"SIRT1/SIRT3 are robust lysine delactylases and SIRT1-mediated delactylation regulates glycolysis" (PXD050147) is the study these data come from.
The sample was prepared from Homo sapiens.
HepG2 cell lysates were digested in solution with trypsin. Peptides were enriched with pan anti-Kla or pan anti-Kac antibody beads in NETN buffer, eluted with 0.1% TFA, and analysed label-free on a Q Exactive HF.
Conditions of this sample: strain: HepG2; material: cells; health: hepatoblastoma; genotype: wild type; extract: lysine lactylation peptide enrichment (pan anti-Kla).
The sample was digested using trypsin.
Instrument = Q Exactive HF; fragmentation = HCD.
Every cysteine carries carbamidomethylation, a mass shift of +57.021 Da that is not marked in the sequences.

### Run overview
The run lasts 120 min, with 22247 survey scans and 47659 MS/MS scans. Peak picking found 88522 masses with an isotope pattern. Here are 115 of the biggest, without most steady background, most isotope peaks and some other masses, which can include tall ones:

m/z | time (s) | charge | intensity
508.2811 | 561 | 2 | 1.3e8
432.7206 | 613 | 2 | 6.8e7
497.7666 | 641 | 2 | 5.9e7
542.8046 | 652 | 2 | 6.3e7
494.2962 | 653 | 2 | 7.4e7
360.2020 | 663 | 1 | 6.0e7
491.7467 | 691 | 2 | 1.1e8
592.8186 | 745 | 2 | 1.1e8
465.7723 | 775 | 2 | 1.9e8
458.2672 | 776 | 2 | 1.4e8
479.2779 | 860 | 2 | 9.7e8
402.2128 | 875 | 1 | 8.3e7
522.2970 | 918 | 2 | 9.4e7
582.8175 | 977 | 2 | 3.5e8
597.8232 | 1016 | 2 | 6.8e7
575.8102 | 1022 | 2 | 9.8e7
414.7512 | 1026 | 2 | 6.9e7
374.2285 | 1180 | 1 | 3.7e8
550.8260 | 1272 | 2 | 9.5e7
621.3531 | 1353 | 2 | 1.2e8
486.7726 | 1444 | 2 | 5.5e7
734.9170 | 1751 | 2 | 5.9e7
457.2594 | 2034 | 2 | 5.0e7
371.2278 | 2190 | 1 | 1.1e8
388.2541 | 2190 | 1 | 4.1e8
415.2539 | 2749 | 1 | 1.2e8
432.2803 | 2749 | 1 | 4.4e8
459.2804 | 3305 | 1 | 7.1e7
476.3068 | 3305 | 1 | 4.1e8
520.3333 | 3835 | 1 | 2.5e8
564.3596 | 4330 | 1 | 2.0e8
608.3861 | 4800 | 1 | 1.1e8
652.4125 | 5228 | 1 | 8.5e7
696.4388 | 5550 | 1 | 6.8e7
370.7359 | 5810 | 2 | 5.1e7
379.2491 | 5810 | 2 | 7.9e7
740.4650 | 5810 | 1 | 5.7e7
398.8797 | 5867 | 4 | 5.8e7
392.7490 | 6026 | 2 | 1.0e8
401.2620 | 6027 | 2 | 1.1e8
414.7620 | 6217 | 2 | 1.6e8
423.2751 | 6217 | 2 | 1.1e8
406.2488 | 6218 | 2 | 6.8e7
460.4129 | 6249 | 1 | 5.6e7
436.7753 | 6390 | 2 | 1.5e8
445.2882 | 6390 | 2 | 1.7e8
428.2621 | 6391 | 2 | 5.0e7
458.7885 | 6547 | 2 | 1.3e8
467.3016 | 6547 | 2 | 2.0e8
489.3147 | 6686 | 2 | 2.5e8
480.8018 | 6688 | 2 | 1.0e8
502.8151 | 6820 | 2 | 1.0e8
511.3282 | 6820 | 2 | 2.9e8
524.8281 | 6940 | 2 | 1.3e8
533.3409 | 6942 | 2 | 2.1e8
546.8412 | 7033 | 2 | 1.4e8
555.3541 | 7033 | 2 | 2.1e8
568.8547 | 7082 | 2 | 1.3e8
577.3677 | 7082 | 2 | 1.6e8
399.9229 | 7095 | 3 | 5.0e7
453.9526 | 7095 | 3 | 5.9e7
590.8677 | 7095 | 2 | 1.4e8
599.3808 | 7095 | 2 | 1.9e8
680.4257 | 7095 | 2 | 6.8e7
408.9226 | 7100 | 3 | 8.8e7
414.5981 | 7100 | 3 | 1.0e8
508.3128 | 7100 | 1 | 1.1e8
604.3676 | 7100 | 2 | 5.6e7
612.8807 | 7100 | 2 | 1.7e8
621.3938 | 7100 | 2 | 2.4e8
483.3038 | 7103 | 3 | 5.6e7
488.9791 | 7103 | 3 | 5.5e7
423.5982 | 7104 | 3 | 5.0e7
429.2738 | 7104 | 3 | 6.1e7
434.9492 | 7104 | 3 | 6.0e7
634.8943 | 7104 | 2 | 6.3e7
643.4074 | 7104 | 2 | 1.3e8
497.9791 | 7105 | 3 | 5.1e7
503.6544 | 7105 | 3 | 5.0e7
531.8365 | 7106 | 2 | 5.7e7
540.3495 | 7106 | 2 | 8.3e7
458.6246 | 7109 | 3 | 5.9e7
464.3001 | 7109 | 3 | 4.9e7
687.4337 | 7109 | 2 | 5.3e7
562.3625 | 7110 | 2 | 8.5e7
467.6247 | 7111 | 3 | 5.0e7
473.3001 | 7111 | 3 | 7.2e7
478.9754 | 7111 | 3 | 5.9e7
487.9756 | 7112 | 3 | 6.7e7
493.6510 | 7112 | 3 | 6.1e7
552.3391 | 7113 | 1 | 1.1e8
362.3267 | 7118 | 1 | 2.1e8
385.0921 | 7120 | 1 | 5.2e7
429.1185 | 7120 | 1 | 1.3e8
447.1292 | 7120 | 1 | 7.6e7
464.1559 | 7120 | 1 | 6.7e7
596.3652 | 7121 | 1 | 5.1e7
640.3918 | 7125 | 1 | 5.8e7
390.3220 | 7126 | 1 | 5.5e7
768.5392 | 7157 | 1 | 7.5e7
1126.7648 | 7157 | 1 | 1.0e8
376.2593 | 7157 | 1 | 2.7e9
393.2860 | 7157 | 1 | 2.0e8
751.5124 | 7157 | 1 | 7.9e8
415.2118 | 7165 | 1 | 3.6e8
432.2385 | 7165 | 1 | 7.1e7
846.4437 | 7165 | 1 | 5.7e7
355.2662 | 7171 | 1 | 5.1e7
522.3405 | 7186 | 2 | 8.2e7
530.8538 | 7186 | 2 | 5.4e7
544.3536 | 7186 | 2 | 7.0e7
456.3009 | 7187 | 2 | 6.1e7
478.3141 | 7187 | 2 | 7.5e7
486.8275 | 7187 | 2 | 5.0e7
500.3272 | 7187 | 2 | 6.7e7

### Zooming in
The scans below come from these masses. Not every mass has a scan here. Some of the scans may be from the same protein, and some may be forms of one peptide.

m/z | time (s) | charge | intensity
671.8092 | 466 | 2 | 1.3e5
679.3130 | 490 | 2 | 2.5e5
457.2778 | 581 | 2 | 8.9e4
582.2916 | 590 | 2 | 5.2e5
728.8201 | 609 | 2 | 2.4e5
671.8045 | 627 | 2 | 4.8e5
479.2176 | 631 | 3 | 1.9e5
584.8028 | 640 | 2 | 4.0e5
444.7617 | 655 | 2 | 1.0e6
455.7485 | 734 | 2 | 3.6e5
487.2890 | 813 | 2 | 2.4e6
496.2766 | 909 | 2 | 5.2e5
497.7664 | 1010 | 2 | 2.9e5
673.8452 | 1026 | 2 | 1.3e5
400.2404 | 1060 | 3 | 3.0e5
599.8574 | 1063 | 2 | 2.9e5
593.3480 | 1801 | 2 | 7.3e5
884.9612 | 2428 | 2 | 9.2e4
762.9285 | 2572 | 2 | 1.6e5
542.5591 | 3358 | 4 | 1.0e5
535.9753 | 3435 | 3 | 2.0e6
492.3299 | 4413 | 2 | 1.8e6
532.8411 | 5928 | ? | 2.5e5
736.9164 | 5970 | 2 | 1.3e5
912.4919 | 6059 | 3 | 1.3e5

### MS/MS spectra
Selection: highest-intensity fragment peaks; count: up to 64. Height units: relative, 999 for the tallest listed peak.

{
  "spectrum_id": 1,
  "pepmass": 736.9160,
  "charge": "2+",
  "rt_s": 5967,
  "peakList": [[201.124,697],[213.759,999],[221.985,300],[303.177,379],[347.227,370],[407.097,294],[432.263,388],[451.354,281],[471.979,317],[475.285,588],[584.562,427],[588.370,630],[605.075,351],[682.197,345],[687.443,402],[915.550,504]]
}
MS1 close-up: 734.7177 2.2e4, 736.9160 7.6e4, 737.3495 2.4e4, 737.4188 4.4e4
Best candidate: SLEDLDLVIAGK(+72.02)K (55%) / SLEDLDLVIAGKK(+72.02) (35%)
Labelled peaks (first sequence):
m/z 347.227: y2
m/z 475.285: y4
m/z 588.370: y5
m/z 687.443: y6
m/z 915.550: y8
m/z 201.124: b2

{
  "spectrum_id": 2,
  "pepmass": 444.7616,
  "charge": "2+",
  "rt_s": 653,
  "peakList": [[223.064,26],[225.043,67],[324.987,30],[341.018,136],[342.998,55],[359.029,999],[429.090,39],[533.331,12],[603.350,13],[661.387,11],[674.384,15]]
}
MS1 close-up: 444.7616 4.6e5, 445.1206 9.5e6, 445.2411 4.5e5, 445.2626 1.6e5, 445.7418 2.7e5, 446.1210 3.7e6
Best candidate: GAVQK(+72.02)VSK (30%) / GAVQKVSK(+72.02) (10%)
Labelled peaks (first sequence):
m/z 533.331: y4
m/z 661.387: y5

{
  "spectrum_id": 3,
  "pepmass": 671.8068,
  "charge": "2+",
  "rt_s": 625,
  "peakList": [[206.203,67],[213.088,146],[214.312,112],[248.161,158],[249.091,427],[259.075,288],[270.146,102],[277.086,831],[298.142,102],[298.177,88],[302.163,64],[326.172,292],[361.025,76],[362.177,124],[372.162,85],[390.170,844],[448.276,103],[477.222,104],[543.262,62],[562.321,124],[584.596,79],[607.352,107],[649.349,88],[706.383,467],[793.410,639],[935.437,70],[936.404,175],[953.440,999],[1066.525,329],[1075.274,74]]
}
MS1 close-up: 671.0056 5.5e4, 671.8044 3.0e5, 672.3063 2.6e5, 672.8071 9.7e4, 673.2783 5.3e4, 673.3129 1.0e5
Best candidate: M(+15.99)EICSGSNK(+72.02)TK (90%)
Labelled peaks:
m/z 248.161: y2
m/z 448.276: y3
m/z 562.321: y4
m/z 649.349: y5
m/z 706.383: y6
m/z 793.410: y7
m/z 953.440: y8
m/z 477.222: y8²⁺
m/z 1066.525: y9
m/z 277.086: b2
m/z 390.170: b3
m/z 935.437: y8-H2O
m/z 936.404: y8-NH3
m/z 213.088: b2-CH4SO
m/z 259.075: b2-H2O
m/z 326.172: b3-CH4SO
m/z 372.162: b3-H2O
m/z 249.091: a2
m/z 362.177: a3

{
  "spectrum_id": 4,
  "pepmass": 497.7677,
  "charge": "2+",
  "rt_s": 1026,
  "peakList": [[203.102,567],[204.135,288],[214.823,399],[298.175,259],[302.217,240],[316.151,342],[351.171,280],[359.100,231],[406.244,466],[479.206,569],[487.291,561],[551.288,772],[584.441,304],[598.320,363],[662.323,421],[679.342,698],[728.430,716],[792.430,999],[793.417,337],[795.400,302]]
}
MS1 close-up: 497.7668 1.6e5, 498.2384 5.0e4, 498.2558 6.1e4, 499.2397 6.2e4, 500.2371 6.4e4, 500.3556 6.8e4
Best candidate: TTLQK(+72.02)M(+15.99)GK (75%)
Labelled peaks:
m/z 204.135: y2
m/z 351.171: y3
m/z 551.288: y4
m/z 679.342: y5
m/z 792.430: y6
m/z 203.102: b2
m/z 487.291: y4-CH4SO
m/z 662.323: y5-NH3
m/z 728.430: y6-CH4SO
m/z 298.175: b3-H2O

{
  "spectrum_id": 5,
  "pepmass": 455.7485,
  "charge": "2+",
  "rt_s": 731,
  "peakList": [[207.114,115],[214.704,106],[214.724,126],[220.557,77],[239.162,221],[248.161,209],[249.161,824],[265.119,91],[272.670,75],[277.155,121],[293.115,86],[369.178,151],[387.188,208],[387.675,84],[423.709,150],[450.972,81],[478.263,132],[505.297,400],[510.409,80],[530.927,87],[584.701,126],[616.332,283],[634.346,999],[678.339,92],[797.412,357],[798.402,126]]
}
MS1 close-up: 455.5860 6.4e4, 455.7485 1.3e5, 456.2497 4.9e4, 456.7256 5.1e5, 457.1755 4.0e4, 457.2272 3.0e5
Best candidate: LYEGK(+72.02)TK (75%)
Labelled peaks:
m/z 248.161: y2
m/z 505.297: y4
m/z 634.346: y5
m/z 797.412: y6
m/z 277.155: b2
m/z 616.332: y5-H2O
m/z 249.161: a2
m/z 265.119: internal YE-CO
m/z 293.115: internal YE
m/z 369.178: internal EGK(+72.02)-H2O
m/z 387.188: internal EGK(+72.02)

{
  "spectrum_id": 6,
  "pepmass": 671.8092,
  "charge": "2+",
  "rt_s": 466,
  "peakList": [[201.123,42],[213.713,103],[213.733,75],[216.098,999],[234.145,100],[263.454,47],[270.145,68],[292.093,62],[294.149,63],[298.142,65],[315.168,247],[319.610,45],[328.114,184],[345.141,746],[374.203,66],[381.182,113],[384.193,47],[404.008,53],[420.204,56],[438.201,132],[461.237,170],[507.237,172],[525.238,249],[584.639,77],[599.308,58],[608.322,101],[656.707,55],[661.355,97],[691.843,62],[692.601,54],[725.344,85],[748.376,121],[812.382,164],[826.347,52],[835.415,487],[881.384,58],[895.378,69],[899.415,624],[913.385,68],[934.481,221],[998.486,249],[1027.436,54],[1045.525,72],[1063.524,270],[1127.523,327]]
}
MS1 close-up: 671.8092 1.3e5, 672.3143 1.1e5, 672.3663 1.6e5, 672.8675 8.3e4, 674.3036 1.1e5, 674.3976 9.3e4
Best candidate: SQEVSSK(+72.02)SGSM(+15.99)K (90%)
Labelled peaks:
m/z 294.149: y2
m/z 381.182: y3
m/z 438.201: y4
m/z 525.238: y5
m/z 725.344: y6
m/z 812.382: y7
m/z 899.415: y8
m/z 998.486: y9
m/z 1127.523: y10
m/z 216.098: b2
m/z 345.141: b3
m/z 374.203: y4-CH4SO
m/z 461.237: y5-CH4SO
m/z 661.355: y6-CH4SO
m/z 835.415: y8-CH4SO
m/z 934.481: y9-CH4SO
m/z 1063.524: y10-CH4SO
m/z 328.114: b3-NH3

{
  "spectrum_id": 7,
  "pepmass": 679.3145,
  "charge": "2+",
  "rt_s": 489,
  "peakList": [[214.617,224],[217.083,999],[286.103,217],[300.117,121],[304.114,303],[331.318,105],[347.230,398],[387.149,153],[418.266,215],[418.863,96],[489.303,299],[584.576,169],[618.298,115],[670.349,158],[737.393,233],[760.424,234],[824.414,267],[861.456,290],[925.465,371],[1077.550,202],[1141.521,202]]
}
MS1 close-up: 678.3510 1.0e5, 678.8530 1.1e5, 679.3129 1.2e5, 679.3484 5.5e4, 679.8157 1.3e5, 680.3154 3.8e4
Best candidate: SESETSTM(+15.99)AAK(+72.02)K (90%)
Labelled peaks:
m/z 347.230: y2
m/z 418.266: y3
m/z 489.303: y4
m/z 737.393: y6
m/z 824.414: y7
m/z 925.465: y8
m/z 217.083: b2
m/z 304.114: b3
m/z 760.424: y7-CH4SO
m/z 286.103: b3-H2O

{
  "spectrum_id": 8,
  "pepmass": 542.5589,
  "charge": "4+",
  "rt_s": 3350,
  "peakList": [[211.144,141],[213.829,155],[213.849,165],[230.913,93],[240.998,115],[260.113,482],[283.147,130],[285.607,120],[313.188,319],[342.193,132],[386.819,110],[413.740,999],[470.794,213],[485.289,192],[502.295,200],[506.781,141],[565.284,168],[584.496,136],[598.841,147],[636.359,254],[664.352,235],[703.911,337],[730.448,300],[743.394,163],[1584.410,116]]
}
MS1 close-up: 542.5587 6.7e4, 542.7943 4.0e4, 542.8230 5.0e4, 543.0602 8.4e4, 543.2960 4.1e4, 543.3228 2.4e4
Best candidate: RHEAAVPPLAIPSARPEK(+72.02)R (35%)
Labelled peaks:
m/z 506.781: y8²⁺
m/z 598.841: y10²⁺
m/z 703.911: y12²⁺
m/z 565.284: b5
m/z 283.147: b5²⁺
m/z 664.352: b6
m/z 743.394: b7-H2O
m/z 636.359: a6

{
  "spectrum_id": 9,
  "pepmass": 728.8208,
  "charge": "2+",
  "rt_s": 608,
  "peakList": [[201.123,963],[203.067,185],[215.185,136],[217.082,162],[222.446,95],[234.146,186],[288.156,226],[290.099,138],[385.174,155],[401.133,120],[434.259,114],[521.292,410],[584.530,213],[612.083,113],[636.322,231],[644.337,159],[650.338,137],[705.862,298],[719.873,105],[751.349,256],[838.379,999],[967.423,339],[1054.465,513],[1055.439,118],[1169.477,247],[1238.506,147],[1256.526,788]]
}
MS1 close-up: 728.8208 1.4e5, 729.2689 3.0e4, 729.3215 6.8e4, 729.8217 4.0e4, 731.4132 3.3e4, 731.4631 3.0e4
Best candidate: SLSDSESDDSK(+72.02)SK (90%)
Labelled peaks:
m/z 234.146: y2
m/z 434.259: y3
m/z 521.292: y4
m/z 636.322: y5
m/z 751.349: y6
m/z 838.379: y7
m/z 967.423: y8
m/z 1054.465: y9
m/z 1169.477: y10
m/z 1256.526: y11
m/z 201.123: b2
m/z 288.156: b3
m/z 1238.506: y11-H2O
m/z 385.174: b4-H2O
m/z 203.067: internal SD
m/z 217.082: internal SE
m/z 290.099: internal SDS

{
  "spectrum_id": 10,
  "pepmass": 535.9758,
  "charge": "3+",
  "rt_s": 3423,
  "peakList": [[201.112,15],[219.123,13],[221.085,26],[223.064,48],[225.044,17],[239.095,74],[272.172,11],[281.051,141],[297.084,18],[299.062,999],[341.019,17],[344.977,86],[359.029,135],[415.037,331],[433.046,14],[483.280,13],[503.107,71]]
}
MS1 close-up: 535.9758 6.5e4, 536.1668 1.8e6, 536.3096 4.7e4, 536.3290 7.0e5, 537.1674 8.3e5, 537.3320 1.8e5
Best candidate: no confident match

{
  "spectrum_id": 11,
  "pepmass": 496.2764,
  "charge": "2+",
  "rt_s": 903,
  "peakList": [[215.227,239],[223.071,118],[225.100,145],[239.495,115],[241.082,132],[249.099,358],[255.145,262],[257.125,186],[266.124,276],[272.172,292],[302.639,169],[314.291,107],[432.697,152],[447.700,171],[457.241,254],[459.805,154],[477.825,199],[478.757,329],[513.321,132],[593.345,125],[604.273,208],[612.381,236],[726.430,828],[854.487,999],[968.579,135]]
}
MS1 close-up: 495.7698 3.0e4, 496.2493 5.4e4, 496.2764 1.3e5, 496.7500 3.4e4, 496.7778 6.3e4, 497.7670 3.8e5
Best candidate: HQNVQLPR (99%)
Labelled peaks:
m/z 272.172: y2
m/z 513.321: y4
m/z 612.381: y5
m/z 726.430: y6
m/z 854.487: y7
m/z 266.124: b2
m/z 255.145: y2-NH3
m/z 249.099: b2-NH3

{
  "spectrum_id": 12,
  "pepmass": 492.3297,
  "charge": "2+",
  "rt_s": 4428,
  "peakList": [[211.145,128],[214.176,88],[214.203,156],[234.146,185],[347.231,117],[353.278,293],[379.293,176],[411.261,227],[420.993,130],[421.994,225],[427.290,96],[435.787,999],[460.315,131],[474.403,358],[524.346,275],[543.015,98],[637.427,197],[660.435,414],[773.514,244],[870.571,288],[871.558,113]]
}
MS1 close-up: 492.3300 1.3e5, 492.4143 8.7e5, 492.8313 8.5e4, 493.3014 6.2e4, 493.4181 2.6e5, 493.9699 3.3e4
Best candidate: IPIK(+72.02)LISK (90%)
Labelled peaks:
m/z 234.146: y2
m/z 347.231: y3
m/z 460.315: y4
m/z 660.435: y5
m/z 773.514: y6
m/z 870.571: y7
m/z 435.787: y7²⁺
m/z 211.145: b2
m/z 524.346: b4
m/z 637.427: b5
m/z 411.261: internal PIK(+72.02)
m/z 427.290: internal IK(+72.02)L

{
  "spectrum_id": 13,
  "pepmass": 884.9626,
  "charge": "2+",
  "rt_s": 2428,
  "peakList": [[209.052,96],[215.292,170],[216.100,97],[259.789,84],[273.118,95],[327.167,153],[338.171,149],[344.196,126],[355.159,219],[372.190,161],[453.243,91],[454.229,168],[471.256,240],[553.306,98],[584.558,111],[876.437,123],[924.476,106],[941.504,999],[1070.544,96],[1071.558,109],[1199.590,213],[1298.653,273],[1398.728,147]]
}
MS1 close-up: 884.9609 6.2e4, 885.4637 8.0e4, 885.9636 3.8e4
Best candidate: QSGVVVEEPPPSK(+72.02)TSR (40%)
Labelled peaks:
m/z 941.504: y8
m/z 1070.544: y9
m/z 1199.590: y10
m/z 1298.653: y11
m/z 216.100: b2
m/z 273.118: b3
m/z 372.190: b4
m/z 471.256: b5
m/z 924.476: y8-NH3
m/z 355.159: b4-NH3
m/z 453.243: b5-H2O
m/z 454.229: b5-NH3
m/z 553.306: b6-NH3
m/z 876.437: p-NH3²⁺

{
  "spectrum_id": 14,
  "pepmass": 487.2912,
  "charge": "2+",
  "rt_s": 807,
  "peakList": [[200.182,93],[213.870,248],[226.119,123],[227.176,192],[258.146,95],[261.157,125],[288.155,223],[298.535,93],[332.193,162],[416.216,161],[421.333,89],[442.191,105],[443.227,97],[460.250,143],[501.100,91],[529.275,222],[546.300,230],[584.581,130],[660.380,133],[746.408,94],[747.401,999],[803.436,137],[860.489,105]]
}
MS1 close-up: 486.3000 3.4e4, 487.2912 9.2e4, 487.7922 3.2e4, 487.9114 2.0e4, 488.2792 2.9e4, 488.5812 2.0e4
Best candidate: LISK(+72.02)QANK (90%)
Labelled peaks:
m/z 261.157: y2
m/z 332.193: y3
m/z 460.250: y4
m/z 747.401: y6
m/z 860.489: y7
m/z 227.176: b2
m/z 443.227: y4-NH3
m/z 288.155: internal SK(+72.02)
m/z 416.216: internal SK(+72.02)Q

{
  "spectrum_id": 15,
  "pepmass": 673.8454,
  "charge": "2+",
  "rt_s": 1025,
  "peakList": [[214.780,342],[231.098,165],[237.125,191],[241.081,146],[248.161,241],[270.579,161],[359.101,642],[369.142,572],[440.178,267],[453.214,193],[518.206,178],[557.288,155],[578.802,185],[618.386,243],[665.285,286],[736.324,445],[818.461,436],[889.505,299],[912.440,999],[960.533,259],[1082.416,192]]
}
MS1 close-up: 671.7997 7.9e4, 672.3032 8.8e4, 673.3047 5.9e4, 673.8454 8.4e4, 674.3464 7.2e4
Best candidate: EEQAAAEK(+72.02)AVTK (35%)
Labelled peaks:
m/z 248.161: y2
m/z 618.386: y5
m/z 818.461: y7
m/z 889.505: y8
m/z 960.533: y9
m/z 241.081: b2-H2O
m/z 369.142: b3-H2O
m/z 440.178: b4-H2O
m/z 231.098: a2

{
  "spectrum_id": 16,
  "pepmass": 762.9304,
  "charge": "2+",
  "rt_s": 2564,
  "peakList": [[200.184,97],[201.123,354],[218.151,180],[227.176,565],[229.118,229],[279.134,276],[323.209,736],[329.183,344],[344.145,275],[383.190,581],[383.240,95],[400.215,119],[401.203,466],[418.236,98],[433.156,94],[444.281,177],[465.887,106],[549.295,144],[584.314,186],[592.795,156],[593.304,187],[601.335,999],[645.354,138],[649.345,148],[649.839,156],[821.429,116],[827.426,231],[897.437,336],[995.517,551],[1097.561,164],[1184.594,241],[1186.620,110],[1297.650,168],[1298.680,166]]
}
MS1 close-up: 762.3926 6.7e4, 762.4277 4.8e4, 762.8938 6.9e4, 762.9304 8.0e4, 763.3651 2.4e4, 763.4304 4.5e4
Best candidate: IIISK(+72.02)HDGGSPSIK as its M+1 isotope (40%)
Labelled peaks:
m/z 444.281: y4
m/z 645.354: y7
m/z 897.437: y9
m/z 1097.561: y10
m/z 1184.594: y11
m/z 592.795: y11²⁺
m/z 1297.650: y12
m/z 649.345: y12²⁺
m/z 227.176: b2

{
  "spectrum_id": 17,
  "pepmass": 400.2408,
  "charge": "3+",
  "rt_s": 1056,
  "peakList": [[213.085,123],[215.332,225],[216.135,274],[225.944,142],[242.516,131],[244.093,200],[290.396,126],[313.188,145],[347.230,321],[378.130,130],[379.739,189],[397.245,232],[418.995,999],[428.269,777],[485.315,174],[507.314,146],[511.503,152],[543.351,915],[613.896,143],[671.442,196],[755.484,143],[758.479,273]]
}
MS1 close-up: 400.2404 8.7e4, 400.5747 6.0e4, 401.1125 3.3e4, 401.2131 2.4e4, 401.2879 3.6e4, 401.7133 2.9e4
Best candidate: ETLPSKPVK(+72.02)K (85%) / ETLPSKPVKK(+72.02) (5%)
Labelled peaks (first sequence):
m/z 347.230: y2
m/z 543.351: y4
m/z 671.442: y5
m/z 758.479: y6
m/z 379.739: y6²⁺
m/z 428.269: y7²⁺
m/z 213.085: b2-H2O
m/z 216.135: internal SK
m/z 313.188: internal PSK
m/z 397.245: internal PVK(+72.02)

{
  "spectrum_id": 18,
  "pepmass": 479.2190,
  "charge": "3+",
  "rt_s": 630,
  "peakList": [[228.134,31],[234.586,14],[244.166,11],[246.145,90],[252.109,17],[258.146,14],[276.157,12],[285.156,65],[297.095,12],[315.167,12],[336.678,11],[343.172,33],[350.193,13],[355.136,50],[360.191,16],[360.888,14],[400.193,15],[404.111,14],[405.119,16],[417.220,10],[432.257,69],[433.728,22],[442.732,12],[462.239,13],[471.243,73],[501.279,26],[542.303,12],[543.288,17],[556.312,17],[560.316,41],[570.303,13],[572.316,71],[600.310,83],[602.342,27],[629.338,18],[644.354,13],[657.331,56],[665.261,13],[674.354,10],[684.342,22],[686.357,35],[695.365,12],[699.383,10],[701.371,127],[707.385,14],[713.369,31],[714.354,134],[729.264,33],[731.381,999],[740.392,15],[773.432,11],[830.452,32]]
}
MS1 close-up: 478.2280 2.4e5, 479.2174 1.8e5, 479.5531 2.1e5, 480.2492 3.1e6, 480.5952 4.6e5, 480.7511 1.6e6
Best candidate: HNM(+15.99)SGGEFQGK(+72.02)R (40%)
Labelled peaks:
m/z 432.257: y3
m/z 560.316: y4
m/z 707.385: y5
m/z 252.109: b2
m/z 729.264: b7
m/z 542.303: y4-H2O
m/z 543.288: y4-NH3
m/z 234.586: b4-H2O²⁺
m/z 665.261: b7-CH4SO

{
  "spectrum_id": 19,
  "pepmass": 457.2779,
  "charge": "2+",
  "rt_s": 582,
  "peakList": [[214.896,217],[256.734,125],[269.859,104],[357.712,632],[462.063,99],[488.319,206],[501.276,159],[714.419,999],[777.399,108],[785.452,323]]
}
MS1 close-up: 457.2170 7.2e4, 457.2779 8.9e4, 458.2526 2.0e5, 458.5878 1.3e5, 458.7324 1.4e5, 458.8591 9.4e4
Best candidate: KAPEK(+72.02)LR (85%)
Labelled peaks:
m/z 488.319: y3
m/z 714.419: y5
m/z 357.712: y5²⁺
m/z 785.452: y6

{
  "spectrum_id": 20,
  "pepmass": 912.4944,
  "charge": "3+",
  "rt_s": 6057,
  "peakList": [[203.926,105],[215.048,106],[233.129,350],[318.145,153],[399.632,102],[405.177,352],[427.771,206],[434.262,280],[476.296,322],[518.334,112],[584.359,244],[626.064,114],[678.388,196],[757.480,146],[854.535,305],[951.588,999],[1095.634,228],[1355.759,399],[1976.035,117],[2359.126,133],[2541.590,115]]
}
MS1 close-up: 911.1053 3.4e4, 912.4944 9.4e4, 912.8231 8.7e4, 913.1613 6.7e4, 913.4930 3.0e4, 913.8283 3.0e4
Best candidate: LLSQVSGASLSSSYPYGSPPPLISK(+72.02)K (35%) / LLSQVSGASLSSSYPYGSPPPLISKK(+72.02) (5%)
Labelled peaks (first sequence):
m/z 434.262: y3
m/z 757.480: y6
m/z 854.535: y7
m/z 427.771: y7²⁺
m/z 951.588: y8
m/z 476.296: y8²⁺
m/z 1095.634: y10
m/z 1355.759: y12
m/z 678.388: y12²⁺
m/z 318.145: internal PYG
m/z 405.177: internal PYGS
m/z 518.334: internal PPPLI

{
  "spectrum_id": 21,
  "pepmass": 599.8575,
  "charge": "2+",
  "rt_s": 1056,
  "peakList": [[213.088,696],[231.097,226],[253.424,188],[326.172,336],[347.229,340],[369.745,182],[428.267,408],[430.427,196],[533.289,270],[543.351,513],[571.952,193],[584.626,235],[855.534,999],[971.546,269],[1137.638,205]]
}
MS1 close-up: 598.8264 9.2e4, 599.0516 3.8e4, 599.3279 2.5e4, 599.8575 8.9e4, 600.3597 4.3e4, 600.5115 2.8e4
Best candidate: ETLPSKPVK(+72.02)K (35%)
Labelled peaks:
m/z 347.229: y2
m/z 543.351: y4
m/z 855.534: y7
m/z 428.267: y7²⁺
m/z 231.097: b2
m/z 213.088: b2-H2O
m/z 326.172: b3-H2O

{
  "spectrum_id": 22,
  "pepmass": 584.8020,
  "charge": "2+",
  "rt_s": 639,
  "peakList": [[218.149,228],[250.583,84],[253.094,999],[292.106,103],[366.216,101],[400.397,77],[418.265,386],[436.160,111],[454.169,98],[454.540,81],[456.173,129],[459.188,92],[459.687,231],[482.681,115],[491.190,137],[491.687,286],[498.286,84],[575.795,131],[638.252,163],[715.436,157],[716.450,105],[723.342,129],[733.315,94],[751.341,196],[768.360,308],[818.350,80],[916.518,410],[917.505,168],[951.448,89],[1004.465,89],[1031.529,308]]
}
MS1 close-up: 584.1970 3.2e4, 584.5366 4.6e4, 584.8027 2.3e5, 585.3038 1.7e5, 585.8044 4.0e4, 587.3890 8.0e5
Best candidate: HDGGSPSIK(+72.02)AK (90%)
Labelled peaks:
m/z 218.149: y2
m/z 418.265: y3
m/z 715.436: y6
m/z 916.518: y9
m/z 1031.529: y10
m/z 253.094: b2
m/z 454.169: b5
m/z 638.252: b7
m/z 751.341: b8
m/z 951.448: b9
m/z 292.106: b3-H2O
m/z 436.160: b5-H2O
m/z 733.315: b8-H2O
m/z 1004.465: b10-H2O
m/z 723.342: a8
m/z 575.795: p-H2O²⁺

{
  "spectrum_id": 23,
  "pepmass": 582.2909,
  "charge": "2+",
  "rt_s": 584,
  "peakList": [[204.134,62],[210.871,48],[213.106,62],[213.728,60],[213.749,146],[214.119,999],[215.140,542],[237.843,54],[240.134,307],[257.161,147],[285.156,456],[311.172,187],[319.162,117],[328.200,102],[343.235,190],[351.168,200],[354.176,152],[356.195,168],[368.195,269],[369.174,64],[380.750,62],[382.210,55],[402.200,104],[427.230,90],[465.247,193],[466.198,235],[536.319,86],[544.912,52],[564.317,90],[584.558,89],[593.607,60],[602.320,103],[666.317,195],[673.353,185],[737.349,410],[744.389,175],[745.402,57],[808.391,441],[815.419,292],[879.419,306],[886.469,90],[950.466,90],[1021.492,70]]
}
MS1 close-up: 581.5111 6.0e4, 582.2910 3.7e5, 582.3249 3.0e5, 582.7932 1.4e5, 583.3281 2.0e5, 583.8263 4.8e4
Best candidate: AAAAAAAK(+72.02)M(+15.99)DGK (90%)
Labelled peaks:
m/z 204.134: y2
m/z 319.162: y3
m/z 466.198: y4
m/z 666.317: y5
m/z 737.349: y6
m/z 369.174: y6²⁺
m/z 808.391: y7
m/z 879.419: y8
m/z 950.466: y9
m/z 1021.492: y10
m/z 214.119: b3
m/z 285.156: b4
m/z 356.195: b5
m/z 427.230: b6
m/z 402.200: y4-CH4SO
m/z 602.320: y5-CH4SO
m/z 673.353: y6-CH4SO
m/z 744.389: y7-CH4SO
m/z 886.469: y9-CH4SO
m/z 257.161: a4
m/z 328.200: a5

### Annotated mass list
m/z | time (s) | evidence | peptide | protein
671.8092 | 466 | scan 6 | SQEVSSK(+72.02)SGSM(+15.99)K | CDK12
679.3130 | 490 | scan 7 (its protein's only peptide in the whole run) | SESETSTM(+15.99)AAK(+72.02)K | ARK2N (rests on one peptide)
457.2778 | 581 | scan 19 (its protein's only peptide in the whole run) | KAPEK(+72.02)LR | VPS26A (rests on one peptide)
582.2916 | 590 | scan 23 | AAAAAAAK(+72.02)M(+15.99)DGK | CDK12
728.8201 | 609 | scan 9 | SLSDSESDDSK(+72.02)SK | CBX3
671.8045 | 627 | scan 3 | M(+15.99)EICSGSNK(+72.02)TK | MED1
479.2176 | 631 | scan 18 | HNM(+15.99)SGGEFQGK(+72.02)R (only a guess) | MED1, if the peptide is right
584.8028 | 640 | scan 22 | HDGGSPSIK(+72.02)AK | MED1
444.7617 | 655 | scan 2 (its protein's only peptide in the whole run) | GAVQK(+72.02)VSK (only a guess) | CPSF3, if the peptide is right (rests on one peptide)
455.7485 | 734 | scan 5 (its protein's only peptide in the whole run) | LYEGK(+72.02)TK (uncertain) | PAICS, if the peptide is right (rests on one peptide)
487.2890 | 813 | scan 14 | LISK(+72.02)QANK | CBLL1
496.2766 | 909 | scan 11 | HQNVQLPR | PTBP1
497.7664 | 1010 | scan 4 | TTLQK(+72.02)M(+15.99)GK (uncertain) | CBX3, if the peptide is right
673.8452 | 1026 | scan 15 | EEQAAAEK(+72.02)AVTK (only a guess) | RPSA (or a close relative), if the peptide is right
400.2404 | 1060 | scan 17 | ETLPSKPVK(+72.02)K (site uncertain) | CDK12
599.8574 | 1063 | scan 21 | ETLPSKPVK(+72.02)K (only a guess) | CDK12, if the peptide is right
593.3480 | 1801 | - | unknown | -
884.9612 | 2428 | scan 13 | QSGVVVEEPPPSK(+72.02)TSR (only a guess) | CDK12, if the peptide is right
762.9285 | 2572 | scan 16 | IIISK(+72.02)HDGGSPSIK as its M+1 isotope (only a guess) | MED1, if the peptide is right
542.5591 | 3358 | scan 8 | RHEAAVPPLAIPSARPEK(+72.02)R (only a guess) | ZC3H14, if the peptide is right
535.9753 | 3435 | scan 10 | unknown | -
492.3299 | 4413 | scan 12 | IPIK(+72.02)LISK | CBLL1
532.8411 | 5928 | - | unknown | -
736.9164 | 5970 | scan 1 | SLEDLDLVIAGK(+72.02)K (site uncertain) | ARID5B
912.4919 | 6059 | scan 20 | LLSQVSGASLSSSYPYGSPPPLISK(+72.02)K (only a guess) | ARID5B, if the peptide is right

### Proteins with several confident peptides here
- Scans 3 and 22: 2 peptides of Mediator of RNA polymerase II transcription subunit 1 (MED1, Q15648). These scans cover residues 678-688 and 1397-1407 of its 1581 residues. Scans 16 and 18 may belong here too.
- Scans 6, 17 and 23: 3 peptides of Cyclin-dependent kinase 12 (CDK12, Q9NYV4). These scans cover residues 133-144, 407-418 and 647-656 of its 1490 residues. Scans 13 and 21 may belong here too.
- Scans 12 and 14: 2 peptides of E3 ubiquitin-protein ligase Hakai (CBLL1, Q75N03). These scans cover residues 26-37 of its 491 residues.